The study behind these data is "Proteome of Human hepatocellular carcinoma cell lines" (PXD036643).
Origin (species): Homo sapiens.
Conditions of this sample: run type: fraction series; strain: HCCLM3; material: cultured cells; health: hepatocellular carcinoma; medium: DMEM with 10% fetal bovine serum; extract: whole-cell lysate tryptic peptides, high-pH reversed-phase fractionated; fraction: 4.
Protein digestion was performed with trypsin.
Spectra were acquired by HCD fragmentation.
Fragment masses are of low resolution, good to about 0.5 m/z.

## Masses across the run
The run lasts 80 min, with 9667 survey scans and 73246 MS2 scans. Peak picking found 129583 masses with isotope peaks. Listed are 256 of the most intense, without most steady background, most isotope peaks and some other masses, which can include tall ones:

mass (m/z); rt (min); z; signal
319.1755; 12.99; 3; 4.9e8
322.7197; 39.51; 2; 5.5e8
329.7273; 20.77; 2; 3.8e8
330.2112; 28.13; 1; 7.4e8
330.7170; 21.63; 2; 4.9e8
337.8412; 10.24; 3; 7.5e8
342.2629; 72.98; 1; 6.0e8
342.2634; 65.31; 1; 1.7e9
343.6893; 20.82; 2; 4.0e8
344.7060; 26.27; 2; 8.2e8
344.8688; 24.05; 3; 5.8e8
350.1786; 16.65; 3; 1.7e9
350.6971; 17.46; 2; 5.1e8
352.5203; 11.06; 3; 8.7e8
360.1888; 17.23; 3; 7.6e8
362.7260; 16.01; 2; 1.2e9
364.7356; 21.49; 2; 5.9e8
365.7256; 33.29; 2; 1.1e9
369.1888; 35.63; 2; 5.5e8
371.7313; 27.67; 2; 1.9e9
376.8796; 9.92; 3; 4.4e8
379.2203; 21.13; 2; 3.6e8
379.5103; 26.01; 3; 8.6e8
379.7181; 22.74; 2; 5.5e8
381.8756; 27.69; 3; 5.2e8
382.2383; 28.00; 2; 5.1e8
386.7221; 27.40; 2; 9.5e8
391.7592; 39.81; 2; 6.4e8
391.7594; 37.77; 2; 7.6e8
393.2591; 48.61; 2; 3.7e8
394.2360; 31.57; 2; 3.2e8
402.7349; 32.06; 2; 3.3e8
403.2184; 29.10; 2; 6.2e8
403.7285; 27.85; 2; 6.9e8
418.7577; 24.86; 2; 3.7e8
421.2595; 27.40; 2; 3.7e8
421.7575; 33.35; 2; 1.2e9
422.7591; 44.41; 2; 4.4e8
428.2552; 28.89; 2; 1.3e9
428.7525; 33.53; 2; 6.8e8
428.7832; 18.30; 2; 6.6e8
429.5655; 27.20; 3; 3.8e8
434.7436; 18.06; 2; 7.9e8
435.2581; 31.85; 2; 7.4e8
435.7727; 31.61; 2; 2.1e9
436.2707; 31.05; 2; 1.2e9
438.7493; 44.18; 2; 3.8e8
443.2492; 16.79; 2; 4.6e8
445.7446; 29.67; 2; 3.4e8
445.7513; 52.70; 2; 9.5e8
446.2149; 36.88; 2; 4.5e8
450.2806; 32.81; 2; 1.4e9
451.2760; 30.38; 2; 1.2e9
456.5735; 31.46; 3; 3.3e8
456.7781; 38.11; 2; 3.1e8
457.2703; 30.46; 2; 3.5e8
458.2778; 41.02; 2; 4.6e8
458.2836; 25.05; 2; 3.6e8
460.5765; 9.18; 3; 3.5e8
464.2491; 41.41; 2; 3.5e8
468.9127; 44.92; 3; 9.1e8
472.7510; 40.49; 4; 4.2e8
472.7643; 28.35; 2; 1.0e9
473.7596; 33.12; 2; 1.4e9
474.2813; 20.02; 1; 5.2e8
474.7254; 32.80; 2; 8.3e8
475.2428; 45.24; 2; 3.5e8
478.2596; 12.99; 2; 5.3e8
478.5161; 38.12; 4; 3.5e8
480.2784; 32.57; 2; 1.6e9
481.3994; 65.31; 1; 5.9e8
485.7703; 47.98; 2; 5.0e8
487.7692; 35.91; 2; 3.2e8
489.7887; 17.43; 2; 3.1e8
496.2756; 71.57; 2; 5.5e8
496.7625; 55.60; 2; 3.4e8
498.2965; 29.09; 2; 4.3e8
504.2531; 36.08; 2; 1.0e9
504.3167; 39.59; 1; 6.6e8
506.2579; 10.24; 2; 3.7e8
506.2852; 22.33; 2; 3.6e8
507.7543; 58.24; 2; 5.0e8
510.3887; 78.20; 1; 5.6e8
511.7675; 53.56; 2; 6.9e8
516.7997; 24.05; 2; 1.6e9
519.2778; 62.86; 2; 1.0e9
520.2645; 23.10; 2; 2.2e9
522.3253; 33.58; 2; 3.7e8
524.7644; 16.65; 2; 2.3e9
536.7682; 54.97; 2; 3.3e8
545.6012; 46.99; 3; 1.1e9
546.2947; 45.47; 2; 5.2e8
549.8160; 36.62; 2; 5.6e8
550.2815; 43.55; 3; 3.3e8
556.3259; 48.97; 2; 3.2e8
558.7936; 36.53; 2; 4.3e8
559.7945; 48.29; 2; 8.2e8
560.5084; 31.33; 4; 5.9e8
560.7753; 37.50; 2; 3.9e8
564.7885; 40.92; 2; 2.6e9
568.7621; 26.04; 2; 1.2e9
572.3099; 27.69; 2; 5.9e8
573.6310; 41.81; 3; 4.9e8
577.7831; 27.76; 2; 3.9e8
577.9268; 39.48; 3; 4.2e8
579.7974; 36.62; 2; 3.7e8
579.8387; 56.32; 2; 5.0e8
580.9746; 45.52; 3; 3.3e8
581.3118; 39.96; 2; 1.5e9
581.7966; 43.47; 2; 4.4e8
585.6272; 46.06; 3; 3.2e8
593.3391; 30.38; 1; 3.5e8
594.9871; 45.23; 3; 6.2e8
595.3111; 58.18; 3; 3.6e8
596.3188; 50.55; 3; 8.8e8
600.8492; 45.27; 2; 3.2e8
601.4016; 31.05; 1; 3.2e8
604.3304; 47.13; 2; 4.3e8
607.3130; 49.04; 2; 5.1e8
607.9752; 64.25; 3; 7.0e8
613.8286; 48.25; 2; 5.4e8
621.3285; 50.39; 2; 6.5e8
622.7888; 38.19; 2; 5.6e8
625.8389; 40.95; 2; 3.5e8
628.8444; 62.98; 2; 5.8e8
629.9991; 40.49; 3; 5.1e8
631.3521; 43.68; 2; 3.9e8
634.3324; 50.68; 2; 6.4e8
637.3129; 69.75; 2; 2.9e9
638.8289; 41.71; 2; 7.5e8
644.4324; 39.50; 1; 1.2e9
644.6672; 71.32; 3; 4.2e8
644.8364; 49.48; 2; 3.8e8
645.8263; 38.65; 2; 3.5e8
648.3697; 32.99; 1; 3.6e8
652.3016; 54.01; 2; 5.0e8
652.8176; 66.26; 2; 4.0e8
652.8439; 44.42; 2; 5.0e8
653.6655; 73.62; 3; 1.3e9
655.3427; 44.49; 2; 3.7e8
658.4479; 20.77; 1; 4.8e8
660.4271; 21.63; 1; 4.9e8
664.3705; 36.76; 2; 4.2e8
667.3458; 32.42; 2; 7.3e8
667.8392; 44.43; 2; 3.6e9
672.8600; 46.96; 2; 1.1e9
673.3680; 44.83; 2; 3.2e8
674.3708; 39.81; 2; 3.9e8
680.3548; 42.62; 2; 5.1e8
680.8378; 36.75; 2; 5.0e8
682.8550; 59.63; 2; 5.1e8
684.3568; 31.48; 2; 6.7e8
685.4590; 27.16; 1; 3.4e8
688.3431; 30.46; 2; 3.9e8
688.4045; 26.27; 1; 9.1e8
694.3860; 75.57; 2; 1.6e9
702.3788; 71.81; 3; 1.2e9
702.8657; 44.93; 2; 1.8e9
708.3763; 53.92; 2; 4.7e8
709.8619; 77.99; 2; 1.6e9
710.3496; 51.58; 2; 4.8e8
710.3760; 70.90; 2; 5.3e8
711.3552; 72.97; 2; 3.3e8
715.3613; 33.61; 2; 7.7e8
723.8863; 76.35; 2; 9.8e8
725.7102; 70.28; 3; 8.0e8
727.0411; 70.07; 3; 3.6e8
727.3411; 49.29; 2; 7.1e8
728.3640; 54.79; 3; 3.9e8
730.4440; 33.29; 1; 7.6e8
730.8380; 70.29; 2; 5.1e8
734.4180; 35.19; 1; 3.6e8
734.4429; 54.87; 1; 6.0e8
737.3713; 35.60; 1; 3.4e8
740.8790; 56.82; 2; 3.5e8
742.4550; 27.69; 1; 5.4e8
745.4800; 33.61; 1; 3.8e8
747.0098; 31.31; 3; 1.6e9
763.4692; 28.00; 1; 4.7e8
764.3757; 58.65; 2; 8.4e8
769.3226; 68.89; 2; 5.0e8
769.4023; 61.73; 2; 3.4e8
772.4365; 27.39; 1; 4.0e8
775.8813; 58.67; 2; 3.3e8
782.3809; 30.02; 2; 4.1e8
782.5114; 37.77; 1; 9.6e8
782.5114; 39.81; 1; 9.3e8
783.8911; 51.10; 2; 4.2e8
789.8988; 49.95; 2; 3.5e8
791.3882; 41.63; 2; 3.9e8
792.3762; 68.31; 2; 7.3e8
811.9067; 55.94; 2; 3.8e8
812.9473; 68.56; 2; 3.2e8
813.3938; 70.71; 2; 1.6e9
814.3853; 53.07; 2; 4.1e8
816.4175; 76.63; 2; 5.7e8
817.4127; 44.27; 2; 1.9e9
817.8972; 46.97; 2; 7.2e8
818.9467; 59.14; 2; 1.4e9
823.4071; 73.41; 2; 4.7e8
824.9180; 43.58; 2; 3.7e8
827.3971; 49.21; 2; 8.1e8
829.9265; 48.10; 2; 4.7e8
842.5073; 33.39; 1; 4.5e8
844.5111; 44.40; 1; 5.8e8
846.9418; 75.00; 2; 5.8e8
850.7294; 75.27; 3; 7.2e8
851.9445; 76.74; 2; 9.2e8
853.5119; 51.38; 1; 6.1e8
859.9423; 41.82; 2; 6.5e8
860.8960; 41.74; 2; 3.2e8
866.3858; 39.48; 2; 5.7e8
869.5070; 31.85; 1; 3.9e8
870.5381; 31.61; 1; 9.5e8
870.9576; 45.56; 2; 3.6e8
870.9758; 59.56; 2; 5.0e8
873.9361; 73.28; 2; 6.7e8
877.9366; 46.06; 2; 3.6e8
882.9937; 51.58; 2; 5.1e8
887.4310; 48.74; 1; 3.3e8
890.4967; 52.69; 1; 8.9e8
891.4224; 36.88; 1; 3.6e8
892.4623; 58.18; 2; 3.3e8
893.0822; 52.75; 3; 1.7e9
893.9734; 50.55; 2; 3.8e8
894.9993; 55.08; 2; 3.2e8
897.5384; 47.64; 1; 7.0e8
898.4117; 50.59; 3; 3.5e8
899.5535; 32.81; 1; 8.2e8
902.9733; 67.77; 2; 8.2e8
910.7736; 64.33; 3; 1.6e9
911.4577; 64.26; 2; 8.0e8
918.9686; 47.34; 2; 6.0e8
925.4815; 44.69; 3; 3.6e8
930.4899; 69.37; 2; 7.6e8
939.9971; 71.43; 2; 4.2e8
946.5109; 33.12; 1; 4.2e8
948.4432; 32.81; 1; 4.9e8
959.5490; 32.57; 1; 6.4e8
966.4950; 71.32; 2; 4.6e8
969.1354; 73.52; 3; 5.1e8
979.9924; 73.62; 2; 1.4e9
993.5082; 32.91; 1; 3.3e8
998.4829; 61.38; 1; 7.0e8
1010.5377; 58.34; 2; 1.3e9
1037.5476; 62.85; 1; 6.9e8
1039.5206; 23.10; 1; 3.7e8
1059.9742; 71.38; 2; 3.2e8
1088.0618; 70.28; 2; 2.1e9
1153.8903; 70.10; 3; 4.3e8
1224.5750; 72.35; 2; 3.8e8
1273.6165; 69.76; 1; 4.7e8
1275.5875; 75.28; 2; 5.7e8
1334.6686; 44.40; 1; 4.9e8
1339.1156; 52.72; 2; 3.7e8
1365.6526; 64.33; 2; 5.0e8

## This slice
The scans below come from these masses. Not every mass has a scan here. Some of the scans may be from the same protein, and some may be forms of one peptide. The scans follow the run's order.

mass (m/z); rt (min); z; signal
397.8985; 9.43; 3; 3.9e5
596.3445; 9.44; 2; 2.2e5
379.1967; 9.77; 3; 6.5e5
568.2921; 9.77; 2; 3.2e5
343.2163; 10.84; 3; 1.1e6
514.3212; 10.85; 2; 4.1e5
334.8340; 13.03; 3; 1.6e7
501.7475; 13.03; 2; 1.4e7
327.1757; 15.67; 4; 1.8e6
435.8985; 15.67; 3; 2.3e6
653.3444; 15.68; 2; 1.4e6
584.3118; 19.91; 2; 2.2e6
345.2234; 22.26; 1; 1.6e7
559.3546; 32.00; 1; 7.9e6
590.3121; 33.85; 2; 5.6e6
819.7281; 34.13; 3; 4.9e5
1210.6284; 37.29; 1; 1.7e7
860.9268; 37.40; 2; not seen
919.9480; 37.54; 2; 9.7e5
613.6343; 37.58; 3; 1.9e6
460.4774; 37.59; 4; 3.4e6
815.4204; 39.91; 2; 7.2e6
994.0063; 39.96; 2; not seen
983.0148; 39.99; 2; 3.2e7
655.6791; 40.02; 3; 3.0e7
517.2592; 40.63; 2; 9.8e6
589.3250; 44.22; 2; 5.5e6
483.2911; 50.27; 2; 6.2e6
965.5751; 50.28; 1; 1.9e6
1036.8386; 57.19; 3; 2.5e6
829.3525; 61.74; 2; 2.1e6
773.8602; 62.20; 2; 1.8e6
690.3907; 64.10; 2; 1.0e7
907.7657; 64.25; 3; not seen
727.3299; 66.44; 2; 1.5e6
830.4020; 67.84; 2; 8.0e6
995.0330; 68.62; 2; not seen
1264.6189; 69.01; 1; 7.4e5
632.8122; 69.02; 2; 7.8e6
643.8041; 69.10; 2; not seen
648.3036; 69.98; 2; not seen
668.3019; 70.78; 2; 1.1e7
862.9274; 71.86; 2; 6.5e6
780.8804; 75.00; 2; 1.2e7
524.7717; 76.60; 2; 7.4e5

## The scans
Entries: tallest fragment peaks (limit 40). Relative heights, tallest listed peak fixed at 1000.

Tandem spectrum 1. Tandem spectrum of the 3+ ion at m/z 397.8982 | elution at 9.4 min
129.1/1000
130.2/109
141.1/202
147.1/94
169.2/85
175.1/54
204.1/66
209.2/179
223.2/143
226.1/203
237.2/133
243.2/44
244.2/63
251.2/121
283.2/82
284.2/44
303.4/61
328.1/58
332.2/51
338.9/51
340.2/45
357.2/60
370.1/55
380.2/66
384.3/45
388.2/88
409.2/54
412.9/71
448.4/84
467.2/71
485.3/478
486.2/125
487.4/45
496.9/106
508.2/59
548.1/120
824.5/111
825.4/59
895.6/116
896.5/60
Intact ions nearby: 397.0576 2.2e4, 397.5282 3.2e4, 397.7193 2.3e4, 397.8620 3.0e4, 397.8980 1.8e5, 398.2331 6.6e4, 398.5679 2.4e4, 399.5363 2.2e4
Annotated peaks: 129.1 y1-H2O, 147.1 y1, 204.1 y2, 243.2 y5 2+, 384.3 y8 2+, 388.2 y4, 412.9 y9 2+, 448.4 y10 2+, 467.2 y5-H2O, 485.3 y5, 486.2 y5 isotope, 496.9 y11 2+, 824.5 y9, 825.4 y9 isotope, 895.6 y10, 896.5 y10 isotope
First choice: AKPAGGPKPPSGK (99%)
Source protein: T-complex protein 1 subunit theta (CCT8, P50990)

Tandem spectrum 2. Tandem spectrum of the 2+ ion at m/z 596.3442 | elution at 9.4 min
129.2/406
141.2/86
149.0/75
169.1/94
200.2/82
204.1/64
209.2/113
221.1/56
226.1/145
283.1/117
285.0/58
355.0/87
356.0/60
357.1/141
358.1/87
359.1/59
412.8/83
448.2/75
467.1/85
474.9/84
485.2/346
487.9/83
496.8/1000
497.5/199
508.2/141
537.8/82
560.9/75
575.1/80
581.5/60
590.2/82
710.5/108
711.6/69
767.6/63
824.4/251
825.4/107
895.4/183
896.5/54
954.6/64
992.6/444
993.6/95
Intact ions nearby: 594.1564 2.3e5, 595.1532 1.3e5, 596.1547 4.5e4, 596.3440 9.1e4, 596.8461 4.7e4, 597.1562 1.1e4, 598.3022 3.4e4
The same neutral mass as scan 1, in a different charge state and at about the same time. Recurring here: that scan's y2, y5, y9, y9 2+, y10, y10 2+ and y11 2+.
Annotated peaks: 129.2 y1-H2O, 200.2 b2, 204.1 y2, 412.8 y9 2+, 448.2 y10 2+, 485.2 y5, 487.9 y11-H2O 2+, 496.8 y11 2+, 560.9 y12 2+, 710.5 y7, 767.6 y8, 824.4 y9, 825.4 y9 isotope, 895.4 y10, 896.5 y10 isotope, 992.6 y11, 993.6 y11 isotope
First choice: AKPAGGPKPPSGK (99%)
Source protein: T-complex protein 1 subunit theta (CCT8, P50990)

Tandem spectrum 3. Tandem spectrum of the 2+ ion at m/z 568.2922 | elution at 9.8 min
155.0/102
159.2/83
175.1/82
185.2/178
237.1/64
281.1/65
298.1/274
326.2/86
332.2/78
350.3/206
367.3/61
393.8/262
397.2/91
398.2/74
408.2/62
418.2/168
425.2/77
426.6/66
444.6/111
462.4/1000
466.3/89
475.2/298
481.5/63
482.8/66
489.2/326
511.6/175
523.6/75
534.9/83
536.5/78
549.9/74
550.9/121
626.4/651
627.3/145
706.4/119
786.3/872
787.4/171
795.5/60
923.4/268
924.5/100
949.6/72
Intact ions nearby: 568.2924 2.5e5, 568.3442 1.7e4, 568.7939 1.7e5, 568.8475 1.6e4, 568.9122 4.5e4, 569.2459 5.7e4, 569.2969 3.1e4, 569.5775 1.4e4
Annotated peaks: 175.1 y1, 185.2 a2, 332.2 b3-H2O, 350.3 b3, 393.8 y7 2+, 418.2 y4, 462.4 y8 2+, 489.2 y5, 626.4 y6, 627.3 y6 isotope, 786.3 y7, 787.4 y7 isotope, 923.4 y8, 924.5 y8 isotope
First choice: LVHC(+57.02)HAGVSR (99%)
Source protein: Dual specificity protein phosphatase 12 (DUSP12, Q9UNI6)

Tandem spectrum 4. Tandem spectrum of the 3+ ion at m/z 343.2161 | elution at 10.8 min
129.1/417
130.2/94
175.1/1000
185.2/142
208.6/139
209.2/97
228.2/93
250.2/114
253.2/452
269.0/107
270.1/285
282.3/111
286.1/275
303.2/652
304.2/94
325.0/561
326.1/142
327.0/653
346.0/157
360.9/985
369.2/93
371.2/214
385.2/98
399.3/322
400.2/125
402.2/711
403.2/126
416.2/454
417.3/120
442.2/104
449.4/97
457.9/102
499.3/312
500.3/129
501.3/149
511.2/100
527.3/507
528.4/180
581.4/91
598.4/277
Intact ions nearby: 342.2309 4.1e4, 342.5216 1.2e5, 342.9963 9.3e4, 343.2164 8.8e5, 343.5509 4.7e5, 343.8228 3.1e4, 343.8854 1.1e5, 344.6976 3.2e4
Annotated peaks: 175.1 y1, 270.1 b2, 286.1 y2-NH3, 303.2 y2, 385.2 y3-NH3, 399.3 b3, 402.2 y3, 403.2 y3 isotope, 457.9 y7 2+, 501.3 y4, 527.3 b4, 528.4 b4 isotope
First choice: LREQVVKR (99%)
Source protein: Aldo-keto reductase family 1 member B1 (AKR1B1, P15121)

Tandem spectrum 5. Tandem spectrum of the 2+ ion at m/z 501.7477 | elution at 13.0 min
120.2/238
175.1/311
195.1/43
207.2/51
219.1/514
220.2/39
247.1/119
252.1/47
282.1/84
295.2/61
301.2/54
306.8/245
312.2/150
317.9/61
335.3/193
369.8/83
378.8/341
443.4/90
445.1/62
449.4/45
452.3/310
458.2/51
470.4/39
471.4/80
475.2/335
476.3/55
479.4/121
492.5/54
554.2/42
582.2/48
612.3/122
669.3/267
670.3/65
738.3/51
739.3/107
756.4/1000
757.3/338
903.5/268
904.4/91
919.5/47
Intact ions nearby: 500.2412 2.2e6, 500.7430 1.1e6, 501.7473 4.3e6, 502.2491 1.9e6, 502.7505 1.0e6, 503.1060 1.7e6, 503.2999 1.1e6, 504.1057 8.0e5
Annotated peaks: 120.2 imm. F, 175.1 y1, 219.1 a2, 247.1 b2, 295.2 y2-NH3, 306.8 y4 2+, 312.2 y2, 335.3 y5 2+, 369.8 y6-H2O 2+, 378.8 y6 2+, 443.4 y7-H2O 2+, 452.3 y7 2+, 458.2 y3-NH3, 475.2 y3, 476.3 y3 isotope, 612.3 y4, 669.3 y5, 670.3 y5 isotope, 738.3 y6-H2O, 739.3 y6-NH3, 756.4 y6, 757.3 y6 isotope, 903.5 y7, 904.4 y7 isotope
First choice: VFSGHYHR (99%)
Source protein: Serine/threonine-protein phosphatase CPPED1 (CPPED1, Q9BRF8)

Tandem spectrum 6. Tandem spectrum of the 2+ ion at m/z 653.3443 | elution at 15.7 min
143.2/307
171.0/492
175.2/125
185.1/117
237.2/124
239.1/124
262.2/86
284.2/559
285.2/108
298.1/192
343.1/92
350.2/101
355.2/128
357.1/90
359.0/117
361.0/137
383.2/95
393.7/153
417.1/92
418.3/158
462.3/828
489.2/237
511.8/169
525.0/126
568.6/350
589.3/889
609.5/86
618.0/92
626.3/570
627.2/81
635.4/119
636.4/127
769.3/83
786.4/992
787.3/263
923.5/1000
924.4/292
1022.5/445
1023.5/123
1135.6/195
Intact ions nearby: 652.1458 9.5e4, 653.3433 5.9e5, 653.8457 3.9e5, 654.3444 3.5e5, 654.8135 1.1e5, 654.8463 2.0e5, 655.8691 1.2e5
Relative to scan 3, the neutral mass is about 170.10 Da heavier. Shared peaks include that scan's y1, y4, y5, y6, y7, y7 2+, y8 and y8 2+.
Annotated peaks: 143.2 a2, 171.0 b2, 175.2 y1, 262.2 y2, 284.2 b3, 355.2 a4, 383.2 b4, 393.7 y7 2+, 418.3 y4, 462.3 y8 2+, 489.2 y5, 511.8 y9 2+, 568.6 y10 2+, 618.0 y11 2+, 626.3 y6, 627.2 y6 isotope, 769.3 y7-NH3, 786.4 y7, 787.3 y7 isotope, 923.5 y8, 924.4 y8 isotope, 1022.5 y9, 1023.5 y9 isotope, 1135.6 y10
First choice: AVLVHC(+57.02)HAGVSR (99%)
Source protein: Dual specificity protein phosphatase 12 (DUSP12, Q9UNI6)

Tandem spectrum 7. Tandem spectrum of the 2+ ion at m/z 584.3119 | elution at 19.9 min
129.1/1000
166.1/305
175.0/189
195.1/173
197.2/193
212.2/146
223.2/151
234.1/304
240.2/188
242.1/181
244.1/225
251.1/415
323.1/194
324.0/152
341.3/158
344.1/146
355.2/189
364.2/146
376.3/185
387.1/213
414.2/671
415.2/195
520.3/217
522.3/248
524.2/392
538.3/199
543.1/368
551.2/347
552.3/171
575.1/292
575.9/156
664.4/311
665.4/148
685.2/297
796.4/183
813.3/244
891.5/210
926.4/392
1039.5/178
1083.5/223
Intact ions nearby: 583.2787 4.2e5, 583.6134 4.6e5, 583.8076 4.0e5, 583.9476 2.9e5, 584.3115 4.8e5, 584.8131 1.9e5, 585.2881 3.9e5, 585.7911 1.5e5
Annotated peaks: 129.1 y1-H2O, 234.1 y2, 242.1 b2, 344.1 y3-H2O, 355.2 b3, 520.3 y8 2+, 522.3 y4, 685.2 y5, 813.3 y6, 926.4 y7, 1039.5 y8
First choice: KLIQYC(+57.02)QSK (99%)
Source protein: Aldo-keto reductase family 1 member B1 (AKR1B1, P15121)

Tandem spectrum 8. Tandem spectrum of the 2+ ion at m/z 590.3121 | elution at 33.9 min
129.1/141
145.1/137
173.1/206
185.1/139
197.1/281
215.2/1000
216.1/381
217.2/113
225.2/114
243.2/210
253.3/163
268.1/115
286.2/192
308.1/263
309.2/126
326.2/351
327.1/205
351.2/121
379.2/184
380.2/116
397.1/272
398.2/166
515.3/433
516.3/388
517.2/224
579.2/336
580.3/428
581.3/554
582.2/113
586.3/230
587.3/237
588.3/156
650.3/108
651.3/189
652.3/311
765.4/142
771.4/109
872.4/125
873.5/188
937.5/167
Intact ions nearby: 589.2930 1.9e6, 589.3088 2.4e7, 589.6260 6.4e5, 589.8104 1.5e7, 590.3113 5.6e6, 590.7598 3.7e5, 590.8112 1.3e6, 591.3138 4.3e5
Annotated peaks: none made
First choice: no peptide assigned

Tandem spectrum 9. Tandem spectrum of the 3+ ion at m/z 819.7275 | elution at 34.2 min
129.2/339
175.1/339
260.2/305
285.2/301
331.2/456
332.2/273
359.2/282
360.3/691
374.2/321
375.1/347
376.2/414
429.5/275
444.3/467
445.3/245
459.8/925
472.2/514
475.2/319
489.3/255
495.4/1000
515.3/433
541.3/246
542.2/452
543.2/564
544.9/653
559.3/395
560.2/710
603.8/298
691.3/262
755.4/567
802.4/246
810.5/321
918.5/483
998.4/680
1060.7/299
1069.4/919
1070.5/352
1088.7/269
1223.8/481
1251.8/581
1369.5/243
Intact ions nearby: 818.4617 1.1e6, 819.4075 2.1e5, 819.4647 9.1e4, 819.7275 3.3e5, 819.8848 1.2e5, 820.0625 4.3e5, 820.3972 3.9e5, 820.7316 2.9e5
Annotated peaks: 175.1 y1, 285.2 y2-H2O, 360.3 y3, 459.8 b8 2+, 475.2 y4, 495.4 b9 2+, 544.9 b10 2+, 603.8 y10 2+, 691.3 y6, 802.4 b14-NH3 2+, 810.5 b14 2+, 918.5 b8, 998.4 y8, 1060.7 a10, 1069.4 y9, 1070.5 y9 isotope, 1088.7 b10, 1251.8 b11, 1369.5 y11
First choice: LVVRPHTDAVYHAC(+57.02)FSEDGQR (99%)
Source protein: Apoptotic protease-activating factor 1 (APAF1, O14727)

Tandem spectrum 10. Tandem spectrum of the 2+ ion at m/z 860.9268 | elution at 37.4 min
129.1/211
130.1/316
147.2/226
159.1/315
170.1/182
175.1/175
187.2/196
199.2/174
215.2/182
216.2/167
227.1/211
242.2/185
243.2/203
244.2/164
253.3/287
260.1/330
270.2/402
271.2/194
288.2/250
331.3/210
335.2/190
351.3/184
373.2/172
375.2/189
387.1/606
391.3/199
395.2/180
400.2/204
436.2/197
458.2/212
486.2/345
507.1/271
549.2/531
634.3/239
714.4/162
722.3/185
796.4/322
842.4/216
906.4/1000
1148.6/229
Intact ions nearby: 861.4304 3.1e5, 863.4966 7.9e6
Annotated peaks: 129.1 y1-H2O, 130.1 y1-NH3, 147.2 y1, 260.1 a2, 270.2 b2-H2O, 288.2 b2, 335.2 y3, 373.2 a3, 436.2 y4, 507.1 y5, 722.3 y7, 906.4 y9, 1148.6 y11
First choice: WTLTANQPSSQATTSK (99%)
Source protein: Gamma-tubulin complex component 3 (TUBGCP3, Q96CW5)

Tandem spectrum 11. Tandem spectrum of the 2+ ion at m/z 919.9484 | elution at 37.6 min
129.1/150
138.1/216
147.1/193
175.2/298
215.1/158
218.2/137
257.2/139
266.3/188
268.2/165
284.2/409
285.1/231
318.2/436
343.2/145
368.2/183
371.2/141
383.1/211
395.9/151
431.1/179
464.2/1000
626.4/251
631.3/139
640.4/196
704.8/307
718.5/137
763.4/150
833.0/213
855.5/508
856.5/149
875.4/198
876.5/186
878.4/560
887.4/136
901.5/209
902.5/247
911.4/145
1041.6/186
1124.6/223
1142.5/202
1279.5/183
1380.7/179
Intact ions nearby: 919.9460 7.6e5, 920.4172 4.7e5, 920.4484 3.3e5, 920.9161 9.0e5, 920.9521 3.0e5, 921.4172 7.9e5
Annotated peaks: 129.1 y1-H2O, 147.1 y1, 284.2 y2, 431.1 y3, 640.4 b10 2+, 704.8 b11 2+, 763.4 b6, 878.4 b7, 1041.6 b8, 1124.6 b9-H2O, 1142.5 b9, 1279.5 b10, 1380.7 a11
First choice: HRDILQDYTHEFHK (99%)
Source protein: Golgi SNAP receptor complex member 1 (GOSR1, O95249)

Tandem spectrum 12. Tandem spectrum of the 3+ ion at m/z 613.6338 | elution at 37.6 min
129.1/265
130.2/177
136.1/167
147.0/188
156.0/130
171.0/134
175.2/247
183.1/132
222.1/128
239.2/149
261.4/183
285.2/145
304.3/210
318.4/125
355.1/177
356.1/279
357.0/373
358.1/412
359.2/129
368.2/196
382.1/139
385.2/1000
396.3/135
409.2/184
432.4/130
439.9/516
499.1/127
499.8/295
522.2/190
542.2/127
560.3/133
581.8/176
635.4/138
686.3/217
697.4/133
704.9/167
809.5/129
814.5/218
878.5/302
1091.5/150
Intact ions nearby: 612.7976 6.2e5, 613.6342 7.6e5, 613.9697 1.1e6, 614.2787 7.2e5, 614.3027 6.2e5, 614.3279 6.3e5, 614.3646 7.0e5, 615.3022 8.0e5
Same neutral mass as scan 11, at another charge and at about the same time. Shared peaks include scan 11's b7, b11 2+ and y1.
Annotated peaks: 129.1 y1-H2O, 136.1 imm. Y, 147.0 y1, 318.4 b5 2+, 409.2 b3, 439.9 b7 2+, 522.2 b4, 560.3 y4, 635.4 b5, 697.4 y5, 704.9 b11 2+, 878.5 b7
First choice: HRDILQDYTHEFHK (99%)
Source protein: Golgi SNAP receptor complex member 1 (GOSR1, O95249)

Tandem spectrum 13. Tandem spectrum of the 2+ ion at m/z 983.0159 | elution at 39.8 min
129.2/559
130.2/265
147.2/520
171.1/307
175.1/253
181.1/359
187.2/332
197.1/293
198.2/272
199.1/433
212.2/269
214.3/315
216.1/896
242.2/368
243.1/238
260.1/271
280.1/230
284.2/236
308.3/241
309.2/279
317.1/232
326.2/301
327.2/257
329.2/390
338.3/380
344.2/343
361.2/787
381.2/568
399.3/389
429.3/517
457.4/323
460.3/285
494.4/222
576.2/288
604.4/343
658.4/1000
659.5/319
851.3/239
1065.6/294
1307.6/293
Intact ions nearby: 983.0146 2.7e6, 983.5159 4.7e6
Annotated peaks: 129.2 y1-H2O, 147.2 y1, 199.1 b2-NH3, 216.1 b2, 242.2 y2-H2O, 260.1 y2, 326.2 b3-H2O, 344.2 b3, 361.2 y3, 429.3 a4, 457.4 b4, 460.3 y4, 576.2 a5, 604.4 b5, 658.4 y6, 659.5 y6 isotope, 1065.6 b10, 1307.6 b12
First choice: KSQIFSTASDNQPTVTIK (99%)
Source protein: Endoplasmic reticulum chaperone BiP (HSPA5, P11021)

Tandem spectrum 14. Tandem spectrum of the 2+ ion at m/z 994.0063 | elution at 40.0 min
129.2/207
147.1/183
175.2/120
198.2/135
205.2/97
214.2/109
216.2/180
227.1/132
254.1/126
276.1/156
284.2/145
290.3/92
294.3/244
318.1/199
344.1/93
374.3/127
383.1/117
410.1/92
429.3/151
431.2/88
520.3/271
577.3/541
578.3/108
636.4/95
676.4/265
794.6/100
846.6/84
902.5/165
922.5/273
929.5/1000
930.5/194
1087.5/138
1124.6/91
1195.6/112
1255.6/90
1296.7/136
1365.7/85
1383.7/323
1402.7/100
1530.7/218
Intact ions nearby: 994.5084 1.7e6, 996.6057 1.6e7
Compared with scan 13, this peptide measures about 21.98 Da heavier. Recurring here: scan 13's b2, b3 and y1. Moved by the same mass: scan 13's b10 to 1087.5.
Annotated peaks: 129.2 y1-H2O, 147.1 y1, 198.2 b2-H2O, 216.2 b2, 344.1 b3, 429.3 a4, 846.6 b8-NH3, 922.5 a9, 929.5 y17 2+, 1087.5 b10, 1124.6 y10, 1195.6 y11, 1296.7 y12, 1365.7 y13-H2O, 1383.7 y13, 1530.7 y14
First choice: KSQIFSTASDNQPTVTIK plus a sodium ion in place of a proton (+21.982 Da), site not determined (90%)
Source protein: Endoplasmic reticulum chaperone BiP (HSPA5, P11021)

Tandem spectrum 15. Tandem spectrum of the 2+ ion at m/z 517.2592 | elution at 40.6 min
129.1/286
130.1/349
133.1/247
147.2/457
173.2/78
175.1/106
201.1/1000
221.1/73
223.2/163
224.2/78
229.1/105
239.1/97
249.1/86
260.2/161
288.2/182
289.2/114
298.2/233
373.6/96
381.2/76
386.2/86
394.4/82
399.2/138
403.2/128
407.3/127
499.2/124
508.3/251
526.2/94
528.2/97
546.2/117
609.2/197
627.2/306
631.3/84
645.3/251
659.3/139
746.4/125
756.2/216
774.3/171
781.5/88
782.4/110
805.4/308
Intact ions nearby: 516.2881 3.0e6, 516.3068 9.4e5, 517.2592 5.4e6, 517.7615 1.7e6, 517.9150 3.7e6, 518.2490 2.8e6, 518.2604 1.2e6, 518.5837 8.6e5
Annotated peaks: 129.1 y1-H2O, 130.1 y1-NH3, 147.2 y1, 201.1 a2, 229.1 b2, 260.2 y2, 403.2 y6 2+, 407.3 y3, 508.3 y4, 526.2 b4, 609.2 b5-H2O, 627.2 b5, 645.3 y5, 746.4 a6, 756.2 b6-H2O, 774.3 b6, 805.4 y6
First choice: DLC(+57.02)HTFIK (99%)
Source protein: Translation initiation factor eIF2B subunit alpha (EIF2B1, Q14232)

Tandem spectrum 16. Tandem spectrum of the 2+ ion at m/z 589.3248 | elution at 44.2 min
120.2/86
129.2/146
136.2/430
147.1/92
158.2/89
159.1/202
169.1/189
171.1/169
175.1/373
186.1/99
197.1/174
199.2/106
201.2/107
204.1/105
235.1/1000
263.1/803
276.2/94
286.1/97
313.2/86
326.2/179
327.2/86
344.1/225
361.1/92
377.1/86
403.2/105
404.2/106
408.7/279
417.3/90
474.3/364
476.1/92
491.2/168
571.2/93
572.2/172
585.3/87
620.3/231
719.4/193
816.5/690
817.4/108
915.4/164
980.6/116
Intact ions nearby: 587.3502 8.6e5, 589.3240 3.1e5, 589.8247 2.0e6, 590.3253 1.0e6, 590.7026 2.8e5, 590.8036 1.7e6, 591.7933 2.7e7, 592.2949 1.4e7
Annotated peaks: 129.2 y1-H2O, 147.1 y1, 186.1 y2-H2O, 204.1 y2, 235.1 a2, 263.1 b2, 344.1 b3-H2O, 404.2 y4, 408.7 y8 2+, 474.3 y5-NH3, 491.2 y5, 620.3 y6, 719.4 y7, 816.5 y8, 817.4 y8 isotope, 915.4 y9
First choice: YVVPVESSLGK (99%)
Source protein: Apoptotic protease-activating factor 1 (APAF1, O14727)

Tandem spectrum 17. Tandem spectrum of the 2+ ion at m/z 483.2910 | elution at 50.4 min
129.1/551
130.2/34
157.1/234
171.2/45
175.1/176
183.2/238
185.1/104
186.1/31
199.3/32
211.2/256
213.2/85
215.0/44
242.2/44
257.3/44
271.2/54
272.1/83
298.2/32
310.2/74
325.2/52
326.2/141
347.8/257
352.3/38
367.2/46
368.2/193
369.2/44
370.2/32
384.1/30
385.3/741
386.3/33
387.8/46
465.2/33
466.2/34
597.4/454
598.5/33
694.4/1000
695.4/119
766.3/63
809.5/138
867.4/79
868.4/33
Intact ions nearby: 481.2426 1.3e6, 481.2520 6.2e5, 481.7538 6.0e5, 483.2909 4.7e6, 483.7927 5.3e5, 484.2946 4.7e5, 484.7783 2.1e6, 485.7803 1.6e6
Annotated peaks: 129.1 a2, 157.1 b2, 175.1 y1, 271.2 y2-NH3, 272.1 b3, 347.8 y6 2+, 367.2 y3-H2O, 368.2 y3-NH3, 369.2 b4, 385.3 y3, 386.3 y3 isotope, 465.2 b5-NH3, 597.4 y5, 598.5 y5 isotope, 694.4 y6, 695.4 y6 isotope, 809.5 y7
First choice: GVDPLVPLR (99%)
Source protein: N-acetyl-D-glucosamine kinase (NAGK, Q9UJ70)

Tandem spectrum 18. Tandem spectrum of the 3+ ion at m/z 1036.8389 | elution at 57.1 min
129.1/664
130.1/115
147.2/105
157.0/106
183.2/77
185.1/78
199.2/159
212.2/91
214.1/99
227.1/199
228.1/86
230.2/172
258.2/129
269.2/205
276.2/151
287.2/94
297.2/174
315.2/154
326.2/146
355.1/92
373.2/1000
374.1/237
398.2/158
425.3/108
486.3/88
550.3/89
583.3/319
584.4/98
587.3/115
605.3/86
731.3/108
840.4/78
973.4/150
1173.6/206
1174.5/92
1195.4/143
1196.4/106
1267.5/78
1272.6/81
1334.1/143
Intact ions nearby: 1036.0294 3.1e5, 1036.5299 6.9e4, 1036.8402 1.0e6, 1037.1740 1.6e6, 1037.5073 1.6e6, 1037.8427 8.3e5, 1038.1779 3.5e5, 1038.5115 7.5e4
Annotated peaks: 129.1 a2 or y1-H2O, 147.2 y1, 157.0 b2, 214.1 b3, 258.2 y2-H2O, 276.2 y2, 287.2 a4, 297.2 b4-H2O, 315.2 b4, 355.1 y3-H2O, 373.2 y3, 374.1 y3 isotope, 425.3 b5-H2O, 486.3 y4, 583.3 y5, 584.4 y5 isotope, 587.3 y11 2+, 1173.6 y11, 1174.5 y11 isotope, 1195.4 b13, 1196.4 b13 isotope, 1334.1 y27 2+
First choice: VGGTKPAGGDFGEVLNSAANASATTTEPLPEK and a sodium ion in place of a proton (+21.982 Da), position not fixed by the fragments (40%)
Source protein: Tumor protein D52 (TPD52, P55327), if the peptide is right

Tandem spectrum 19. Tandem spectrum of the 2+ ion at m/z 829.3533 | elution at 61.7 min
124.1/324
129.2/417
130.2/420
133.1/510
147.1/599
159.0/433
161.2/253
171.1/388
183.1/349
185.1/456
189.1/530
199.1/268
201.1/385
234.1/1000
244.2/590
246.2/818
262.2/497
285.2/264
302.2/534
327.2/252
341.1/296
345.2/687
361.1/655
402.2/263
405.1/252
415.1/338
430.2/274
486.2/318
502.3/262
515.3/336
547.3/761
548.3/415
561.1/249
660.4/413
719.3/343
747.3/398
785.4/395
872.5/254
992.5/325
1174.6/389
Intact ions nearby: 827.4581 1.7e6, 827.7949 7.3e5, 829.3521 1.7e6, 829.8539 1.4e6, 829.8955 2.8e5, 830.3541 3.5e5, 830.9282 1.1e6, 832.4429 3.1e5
Annotated peaks: 133.1 a1, 147.1 y1, 159.0 imm. W, 234.1 a2, 244.2 b2-H2O, 246.2 y2, 262.2 b2, 345.2 b3-H2O, 361.1 y3, 402.2 b4-H2O, 547.3 y4, 660.4 y5, 747.3 y6, 992.5 y9
First choice: C(+57.02)TTGMDGGMSIWDVK (99%)
Source protein: Actin-related protein 2/3 complex subunit 1B (ARPC1B, O15143)

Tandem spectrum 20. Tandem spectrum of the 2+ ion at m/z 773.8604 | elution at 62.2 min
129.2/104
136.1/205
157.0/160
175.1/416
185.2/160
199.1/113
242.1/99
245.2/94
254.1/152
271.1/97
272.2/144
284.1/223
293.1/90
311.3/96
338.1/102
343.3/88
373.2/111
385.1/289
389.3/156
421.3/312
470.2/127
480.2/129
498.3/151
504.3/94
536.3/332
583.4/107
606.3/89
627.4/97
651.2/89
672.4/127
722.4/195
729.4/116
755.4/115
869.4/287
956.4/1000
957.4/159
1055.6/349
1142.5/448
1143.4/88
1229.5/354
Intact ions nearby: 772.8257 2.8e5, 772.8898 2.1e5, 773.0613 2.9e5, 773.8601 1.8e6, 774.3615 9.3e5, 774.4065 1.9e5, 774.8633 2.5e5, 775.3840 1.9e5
Annotated peaks: 157.0 y1-H2O, 175.1 y1, 421.3 y3, 536.3 y4, 606.3 y11-H2O 2+, 651.2 y5, 722.4 y6, 869.4 y7, 956.4 y8, 957.4 y8 isotope, 1055.6 y9, 1142.5 y10, 1143.4 y10 isotope, 1229.5 y11
First choice: YGPSSVSFADDFVR (99%)
Source protein: Serpin H1 (SERPINH1, P50454)

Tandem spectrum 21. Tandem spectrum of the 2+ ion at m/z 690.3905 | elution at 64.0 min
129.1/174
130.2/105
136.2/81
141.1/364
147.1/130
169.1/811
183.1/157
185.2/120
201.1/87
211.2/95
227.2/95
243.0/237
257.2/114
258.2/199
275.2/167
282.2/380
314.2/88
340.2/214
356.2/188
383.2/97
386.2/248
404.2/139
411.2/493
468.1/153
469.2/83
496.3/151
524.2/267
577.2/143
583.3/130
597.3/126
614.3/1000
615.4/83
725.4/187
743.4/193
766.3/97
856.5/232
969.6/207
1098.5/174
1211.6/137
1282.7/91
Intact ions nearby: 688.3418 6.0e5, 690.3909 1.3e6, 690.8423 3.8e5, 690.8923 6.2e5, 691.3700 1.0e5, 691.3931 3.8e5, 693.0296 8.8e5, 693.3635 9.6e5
Annotated peaks: none made
First choice: no confident match

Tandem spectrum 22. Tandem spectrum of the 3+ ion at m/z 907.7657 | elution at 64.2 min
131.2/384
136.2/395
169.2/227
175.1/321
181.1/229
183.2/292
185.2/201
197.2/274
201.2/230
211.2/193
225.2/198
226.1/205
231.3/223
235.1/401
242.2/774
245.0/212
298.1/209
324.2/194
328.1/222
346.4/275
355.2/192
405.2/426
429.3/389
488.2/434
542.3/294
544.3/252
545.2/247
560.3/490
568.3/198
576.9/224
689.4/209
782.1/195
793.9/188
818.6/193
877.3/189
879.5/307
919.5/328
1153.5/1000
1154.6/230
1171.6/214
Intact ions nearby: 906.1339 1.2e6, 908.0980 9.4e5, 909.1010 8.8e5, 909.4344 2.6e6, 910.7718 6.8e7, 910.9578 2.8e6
Annotated peaks: 136.2 imm. Y, 225.2 b2-NH3, 242.2 b2, 355.2 y3-NH3, 405.2 b3, 429.3 y4, 542.3 y5, 689.4 y6, 818.6 y7, 919.5 y8, 1153.5 y10, 1154.6 y10 isotope
First choice: LQYC(+57.02)DETVPVTFDPHTEFLGPQK (90%)
Source protein: Frizzled-6 (FZD6, O60353)

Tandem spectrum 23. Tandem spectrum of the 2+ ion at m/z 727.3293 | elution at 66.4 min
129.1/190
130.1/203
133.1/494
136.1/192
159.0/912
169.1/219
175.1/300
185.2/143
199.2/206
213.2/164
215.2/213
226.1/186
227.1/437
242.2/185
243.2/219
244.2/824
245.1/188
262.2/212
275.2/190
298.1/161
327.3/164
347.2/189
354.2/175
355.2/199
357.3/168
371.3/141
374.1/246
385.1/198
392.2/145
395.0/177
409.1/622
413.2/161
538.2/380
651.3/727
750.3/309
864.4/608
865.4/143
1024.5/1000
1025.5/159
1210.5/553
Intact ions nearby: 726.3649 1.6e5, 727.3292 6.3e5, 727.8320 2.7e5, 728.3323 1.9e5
Annotated peaks: 159.0 imm. W, 175.1 y1, 226.1 b2-H2O, 227.1 b2-NH3, 244.2 b2, 262.2 y2, 392.2 y3-NH3, 409.1 y3, 413.2 b3-NH3, 538.2 y4, 651.3 y5, 750.3 y6, 864.4 y7, 865.4 y7 isotope, 1024.5 y8, 1025.5 y8 isotope, 1210.5 y9
First choice: DQWC(+57.02)NVLEFSR (99%)
Source protein: DCN1-like protein 4 (DCUN1D4, Q92564)

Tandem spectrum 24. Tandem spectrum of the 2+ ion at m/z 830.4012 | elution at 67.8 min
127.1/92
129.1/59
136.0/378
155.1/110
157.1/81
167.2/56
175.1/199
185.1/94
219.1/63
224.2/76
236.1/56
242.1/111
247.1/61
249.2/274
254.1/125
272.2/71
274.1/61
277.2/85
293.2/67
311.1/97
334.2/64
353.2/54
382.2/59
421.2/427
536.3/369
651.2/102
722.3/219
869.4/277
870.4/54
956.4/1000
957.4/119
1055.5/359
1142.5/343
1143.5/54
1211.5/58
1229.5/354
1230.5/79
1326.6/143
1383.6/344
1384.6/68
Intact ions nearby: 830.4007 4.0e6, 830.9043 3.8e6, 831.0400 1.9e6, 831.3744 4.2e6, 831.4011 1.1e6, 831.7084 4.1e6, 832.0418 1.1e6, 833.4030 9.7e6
Compared with scan 20, this peptide measures about 113.08 Da heavier. Shared peaks include scan 20's y4, y5, y6, y7, y8, y9, y10 and y11.
Annotated peaks: 136.0 imm. Y, 157.1 y1-H2O, 175.1 y1, 249.2 a2, 274.1 y2, 277.2 b2, 334.2 b3, 421.2 y3, 536.3 y4, 651.2 y5, 722.3 y6, 869.4 y7, 870.4 y7 isotope, 956.4 y8, 957.4 y8 isotope, 1055.5 y9, 1142.5 y10, 1143.5 y10 isotope, 1229.5 y11, 1230.5 y11 isotope, 1326.6 y12, 1383.6 y13, 1384.6 y13 isotope
First choice: LYGPSSVSFADDFVR (99%)
Source protein: Serpin H1 (SERPINH1, P50454)

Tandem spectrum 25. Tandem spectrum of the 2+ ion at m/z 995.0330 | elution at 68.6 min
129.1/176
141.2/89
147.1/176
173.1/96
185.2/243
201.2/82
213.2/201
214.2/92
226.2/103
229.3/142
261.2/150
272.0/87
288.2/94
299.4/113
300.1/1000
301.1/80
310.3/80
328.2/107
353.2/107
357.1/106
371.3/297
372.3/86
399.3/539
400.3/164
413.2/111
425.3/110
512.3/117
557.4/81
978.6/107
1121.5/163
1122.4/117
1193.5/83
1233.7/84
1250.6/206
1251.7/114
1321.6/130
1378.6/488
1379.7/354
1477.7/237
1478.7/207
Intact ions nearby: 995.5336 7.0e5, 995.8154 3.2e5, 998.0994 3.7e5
Annotated peaks: 129.1 y1-H2O, 147.1 y1, 261.2 y2, 272.0 a3, 300.1 b3, 357.1 y3-NH3, 399.3 b4, 400.3 b4 isotope, 512.3 b5, 1121.5 y11, 1122.4 y11 isotope, 1233.7 y12-NH3, 1250.6 y12, 1251.7 y12 isotope, 1321.6 y13, 1378.6 y14, 1379.7 y14 isotope, 1477.7 y15, 1478.7 y15 isotope
First choice: ADLVIVGAEGVVENGGIINK + a sodium ion in place of a proton (+21.982 Da) (site open) (40%)
Source protein: Translation initiation factor eIF2B subunit alpha (EIF2B1, Q14232), if the peptide is right

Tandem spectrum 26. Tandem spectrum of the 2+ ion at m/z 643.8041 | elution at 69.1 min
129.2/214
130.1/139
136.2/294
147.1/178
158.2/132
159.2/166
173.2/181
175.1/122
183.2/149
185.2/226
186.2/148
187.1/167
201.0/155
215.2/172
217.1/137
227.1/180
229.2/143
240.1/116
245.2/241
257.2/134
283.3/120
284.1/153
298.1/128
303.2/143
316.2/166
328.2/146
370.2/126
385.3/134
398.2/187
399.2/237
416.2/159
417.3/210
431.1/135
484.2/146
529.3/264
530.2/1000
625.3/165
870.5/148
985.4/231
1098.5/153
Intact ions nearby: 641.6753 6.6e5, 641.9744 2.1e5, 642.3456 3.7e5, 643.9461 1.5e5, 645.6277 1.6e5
Annotated peaks: 147.1 y1, 159.2 imm. W, 284.1 y2 or b3-H2O, 385.3 y3, 399.2 b4-H2O, 417.3 b4, 870.5 y6, 985.4 y7, 1098.5 y8
First choice: TSLDWWITDK, carrying a sodium ion in place of a proton (+21.982 Da) at an undetermined site (90%)
Source protein: Lysosome membrane protein 2 (SCARB2, Q14108)

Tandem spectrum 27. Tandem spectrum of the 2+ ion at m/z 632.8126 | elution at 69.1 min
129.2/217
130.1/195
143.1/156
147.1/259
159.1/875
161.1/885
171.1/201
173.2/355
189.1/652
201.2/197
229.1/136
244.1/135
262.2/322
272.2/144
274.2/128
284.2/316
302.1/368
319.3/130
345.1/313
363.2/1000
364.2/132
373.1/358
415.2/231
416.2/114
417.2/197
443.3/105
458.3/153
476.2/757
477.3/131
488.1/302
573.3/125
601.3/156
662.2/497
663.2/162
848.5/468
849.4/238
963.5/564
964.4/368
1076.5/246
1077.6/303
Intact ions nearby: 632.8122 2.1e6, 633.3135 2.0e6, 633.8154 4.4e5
Compared with scan 26, the neutral mass is about 21.98 Da lighter. The peaks in common include scan 26's b4 and y1. Moved by the same mass: scan 26's y3 to 363.2, y6 to 848.5, y7 to 963.5, y8 to 1076.5.
Annotated peaks: 129.2 y1-H2O, 147.1 y1, 159.1 imm. W, 161.1 a2, 171.1 b2-H2O, 189.1 b2, 244.1 y2-H2O, 262.2 y2, 274.2 a3, 284.2 b3-H2O, 302.1 b3, 363.2 y3, 364.2 y3 isotope, 417.2 b4, 458.3 y4-H2O, 476.2 y4, 477.3 y4 isotope, 573.3 y9-H2O 2+, 662.2 y5, 663.2 y5 isotope, 848.5 y6, 849.4 y6 isotope, 963.5 y7, 964.4 y7 isotope, 1076.5 y8
First choice: TSLDWWITDK (99%)
Source protein: Lysosome membrane protein 2 (SCARB2, Q14108)

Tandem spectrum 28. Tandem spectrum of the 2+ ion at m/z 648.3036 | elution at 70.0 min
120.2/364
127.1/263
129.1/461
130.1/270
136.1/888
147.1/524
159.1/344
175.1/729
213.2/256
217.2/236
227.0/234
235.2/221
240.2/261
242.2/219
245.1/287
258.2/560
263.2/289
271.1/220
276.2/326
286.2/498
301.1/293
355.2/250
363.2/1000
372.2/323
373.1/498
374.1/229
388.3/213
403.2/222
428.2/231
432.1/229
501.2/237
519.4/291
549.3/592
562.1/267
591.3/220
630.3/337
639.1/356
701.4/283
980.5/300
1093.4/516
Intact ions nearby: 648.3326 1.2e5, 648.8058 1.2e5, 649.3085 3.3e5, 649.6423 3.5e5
Annotated peaks: none made
First choice: unidentified

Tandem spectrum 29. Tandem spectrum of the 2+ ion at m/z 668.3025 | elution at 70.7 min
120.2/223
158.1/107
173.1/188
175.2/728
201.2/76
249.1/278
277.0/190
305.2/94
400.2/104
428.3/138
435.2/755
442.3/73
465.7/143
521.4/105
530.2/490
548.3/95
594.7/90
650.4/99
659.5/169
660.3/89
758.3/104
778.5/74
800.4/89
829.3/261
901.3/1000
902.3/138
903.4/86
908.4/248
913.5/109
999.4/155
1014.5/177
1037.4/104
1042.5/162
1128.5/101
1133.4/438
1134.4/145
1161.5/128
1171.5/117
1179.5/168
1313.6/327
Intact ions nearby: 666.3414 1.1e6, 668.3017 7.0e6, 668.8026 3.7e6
Annotated peaks: 158.1 y1-NH3, 175.2 y1, 249.1 a2, 277.0 b2, 305.2 y2-NH3, 400.2 a3, 428.3 b3, 435.2 y3, 521.4 y8-H2O 2+, 530.2 y8 2+, 594.7 y9 2+, 659.5 precursor-H2O 2+, 758.3 a6, 778.5 y6-NH3, 901.3 b7, 902.3 b7 isotope, 908.4 y7, 1014.5 b8, 1042.5 y8-NH3, 1133.4 a9, 1161.5 b9, 1171.5 y9-NH3
First choice: FEELNMDLFR + a sodium ion in place of a proton (+21.982 Da) (site open) (90%)
Source protein: Endoplasmic reticulum chaperone BiP (HSPA5, P11021)

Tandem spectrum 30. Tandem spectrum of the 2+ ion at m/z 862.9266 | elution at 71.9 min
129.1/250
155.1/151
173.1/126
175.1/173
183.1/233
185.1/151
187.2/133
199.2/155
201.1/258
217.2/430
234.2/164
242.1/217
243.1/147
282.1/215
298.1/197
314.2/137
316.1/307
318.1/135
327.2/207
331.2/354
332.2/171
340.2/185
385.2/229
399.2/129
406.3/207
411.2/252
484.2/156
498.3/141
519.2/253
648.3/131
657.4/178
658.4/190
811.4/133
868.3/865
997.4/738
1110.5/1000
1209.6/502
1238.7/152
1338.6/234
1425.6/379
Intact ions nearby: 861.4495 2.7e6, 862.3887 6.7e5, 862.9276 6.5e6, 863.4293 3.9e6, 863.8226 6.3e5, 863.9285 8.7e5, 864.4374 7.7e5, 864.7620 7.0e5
Annotated peaks: 173.1 a2, 175.1 y1, 183.1 b2-H2O, 201.1 b2, 282.1 b3-H2O, 318.1 y2-NH3, 406.3 y3, 498.3 b5-H2O, 519.2 y4, 648.3 y5, 811.4 y6, 868.3 y7, 997.4 y8, 1110.5 y9, 1209.6 y10, 1338.6 y11, 1425.6 y12
First choice: LSVSEVIEGYEIAC(+57.02)R (99%)
Source protein: T-complex protein 1 subunit theta (CCT8, P50990)

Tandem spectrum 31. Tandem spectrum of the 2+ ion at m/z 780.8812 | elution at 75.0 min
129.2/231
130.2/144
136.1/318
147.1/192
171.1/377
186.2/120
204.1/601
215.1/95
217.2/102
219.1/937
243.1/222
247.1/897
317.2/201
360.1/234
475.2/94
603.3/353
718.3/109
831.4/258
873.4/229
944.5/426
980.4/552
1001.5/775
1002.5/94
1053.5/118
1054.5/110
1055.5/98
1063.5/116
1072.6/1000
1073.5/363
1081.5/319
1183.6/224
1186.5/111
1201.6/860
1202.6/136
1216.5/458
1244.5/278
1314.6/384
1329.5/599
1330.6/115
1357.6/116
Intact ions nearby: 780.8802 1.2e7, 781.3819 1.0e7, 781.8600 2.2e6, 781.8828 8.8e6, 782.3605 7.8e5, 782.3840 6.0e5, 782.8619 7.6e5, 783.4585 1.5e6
Annotated peaks: 136.1 imm. Y, 147.1 y1, 186.2 y2-H2O, 204.1 y2, 219.1 a2, 247.1 b2, 317.2 y3, 360.1 b3, 718.3 y6, 831.4 y7, 944.5 y8, 980.4 b9, 1001.5 y9, 1002.5 y9 isotope, 1053.5 a10, 1063.5 b10-H2O, 1072.6 y10, 1073.5 y10 isotope, 1081.5 b10, 1183.6 y11-H2O, 1201.6 y11, 1202.6 y11 isotope, 1244.5 b11, 1314.6 y12, 1357.6 b12
First choice: DMLEAGILDTYLGK with a sodium ion in place of a proton (+21.982 Da); the site is not settled (90%)
Source protein: T-complex protein 1 subunit theta (CCT8, P50990)

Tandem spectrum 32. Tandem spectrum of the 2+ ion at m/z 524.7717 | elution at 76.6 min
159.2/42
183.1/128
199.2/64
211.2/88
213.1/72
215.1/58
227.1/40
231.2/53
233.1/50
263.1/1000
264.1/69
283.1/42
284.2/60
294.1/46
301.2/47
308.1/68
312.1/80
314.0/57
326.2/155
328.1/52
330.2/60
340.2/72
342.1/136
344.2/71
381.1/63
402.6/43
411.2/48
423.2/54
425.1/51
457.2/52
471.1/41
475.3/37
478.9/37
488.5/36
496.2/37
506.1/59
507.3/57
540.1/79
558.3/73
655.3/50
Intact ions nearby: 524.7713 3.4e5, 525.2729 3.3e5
Annotated peaks: 213.1 b2-H2O, 231.2 b2, 263.1 y2, 326.2 b3-H2O, 344.2 b3, 457.2 b4-H2O, 475.3 b4, 558.3 b5-H2O, 655.3 b6-H2O
First choice: ETLMTPIPF (98%)
Source protein: TBC1 domain family member 5 (TBC1D5, Q92609)

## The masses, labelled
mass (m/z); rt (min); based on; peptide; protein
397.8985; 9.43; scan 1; AKPAGGPKPPSGK; CCT8
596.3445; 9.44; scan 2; AKPAGGPKPPSGK; CCT8
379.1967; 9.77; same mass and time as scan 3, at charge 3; LVHC(+57.02)HAGVSR; DUSP12
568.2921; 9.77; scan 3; LVHC(+57.02)HAGVSR; DUSP12
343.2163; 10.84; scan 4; LREQVVKR; AKR1B1
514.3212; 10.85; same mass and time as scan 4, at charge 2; LREQVVKR; AKR1B1
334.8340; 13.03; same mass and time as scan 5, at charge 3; VFSGHYHR; CPPED1
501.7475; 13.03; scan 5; VFSGHYHR; CPPED1
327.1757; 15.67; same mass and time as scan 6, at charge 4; AVLVHC(+57.02)HAGVSR; DUSP12
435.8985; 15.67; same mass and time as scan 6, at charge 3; AVLVHC(+57.02)HAGVSR; DUSP12
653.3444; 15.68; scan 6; AVLVHC(+57.02)HAGVSR; DUSP12
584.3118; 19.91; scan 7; KLIQYC(+57.02)QSK; AKR1B1
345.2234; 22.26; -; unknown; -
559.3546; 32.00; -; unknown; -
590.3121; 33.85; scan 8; unknown; -
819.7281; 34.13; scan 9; LVVRPHTDAVYHAC(+57.02)FSEDGQR; APAF1
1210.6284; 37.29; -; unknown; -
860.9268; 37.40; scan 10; WTLTANQPSSQATTSK; TUBGCP3
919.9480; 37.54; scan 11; HRDILQDYTHEFHK; GOSR1
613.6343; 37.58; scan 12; HRDILQDYTHEFHK; GOSR1
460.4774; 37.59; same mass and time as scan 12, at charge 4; HRDILQDYTHEFHK; GOSR1
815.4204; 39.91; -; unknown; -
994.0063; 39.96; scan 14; KSQIFSTASDNQPTVTIK with a sodium ion in place of a proton (+21.982 Da); the site is not settled; HSPA5
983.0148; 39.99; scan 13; KSQIFSTASDNQPTVTIK; HSPA5
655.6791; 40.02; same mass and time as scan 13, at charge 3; KSQIFSTASDNQPTVTIK; HSPA5
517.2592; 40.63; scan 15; DLC(+57.02)HTFIK; EIF2B1
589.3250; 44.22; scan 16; YVVPVESSLGK; APAF1
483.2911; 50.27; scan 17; GVDPLVPLR; NAGK
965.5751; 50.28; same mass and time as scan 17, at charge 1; GVDPLVPLR; NAGK
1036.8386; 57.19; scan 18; VGGTKPAGGDFGEVLNSAANASATTTEPLPEK, carrying a sodium ion in place of a proton (+21.982 Da) at an undetermined site (only a guess); TPD52, if the peptide is right
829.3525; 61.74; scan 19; C(+57.02)TTGMDGGMSIWDVK; ARPC1B
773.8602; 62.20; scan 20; YGPSSVSFADDFVR; SERPINH1
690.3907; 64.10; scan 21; unknown; -
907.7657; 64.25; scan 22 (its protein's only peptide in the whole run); LQYC(+57.02)DETVPVTFDPHTEFLGPQK; FZD6 (rests on one peptide)
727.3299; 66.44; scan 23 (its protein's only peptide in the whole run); DQWC(+57.02)NVLEFSR; DCUN1D4 (rests on one peptide)
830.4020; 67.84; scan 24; LYGPSSVSFADDFVR; SERPINH1
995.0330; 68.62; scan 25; ADLVIVGAEGVVENGGIINK, carrying a sodium ion in place of a proton (+21.982 Da) at an undetermined site (only a guess); EIF2B1, if the peptide is right
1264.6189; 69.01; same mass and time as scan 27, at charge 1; TSLDWWITDK; SCARB2
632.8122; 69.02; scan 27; TSLDWWITDK; SCARB2
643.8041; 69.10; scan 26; TSLDWWITDK + a sodium ion in place of a proton (+21.982 Da) (site open); SCARB2
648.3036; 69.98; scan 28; unknown; -
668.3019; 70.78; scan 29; FEELNMDLFR and a sodium ion in place of a proton (+21.982 Da), position not fixed by the fragments; HSPA5
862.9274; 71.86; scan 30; LSVSEVIEGYEIAC(+57.02)R; CCT8
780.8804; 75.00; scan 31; DMLEAGILDTYLGK with a sodium ion in place of a proton (+21.982 Da); the site is not settled; CCT8
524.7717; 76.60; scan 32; ETLMTPIPF; TBC1D5

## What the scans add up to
- Scans 1, 2, 30 and 31: 3 peptides of T-complex protein 1 subunit theta (CCT8, P50990). These scans cover residues 123-137, 491-504 and 527-539 of its 548 residues.
- Scans 3 and 6: 2 peptides of Dual specificity protein phosphatase 12 (DUSP12, Q9UNI6). These scans cover residues 110-121 of its 340 residues.
- Scans 4 and 7: 2 peptides of Aldo-keto reductase family 1 member B1 (AKR1B1, P15121). These scans cover residues 63-70 and 195-203 of its 316 residues.
- Scans 9 and 16: 2 peptides of Apoptotic protease-activating factor 1 (APAF1, O14727). These scans cover residues 278-288 and 609-629 of its 1248 residues.
- Scans 13, 14 and 29: 2 peptides of Endoplasmic reticulum chaperone BiP (HSPA5, P11021). These scans cover residues 327-336 and 447-464 of its 654 residues.
- Scans 20 and 24: 2 peptides of Serpin H1 (SERPINH1, P50454). These scans cover residues 134-148 of its 418 residues.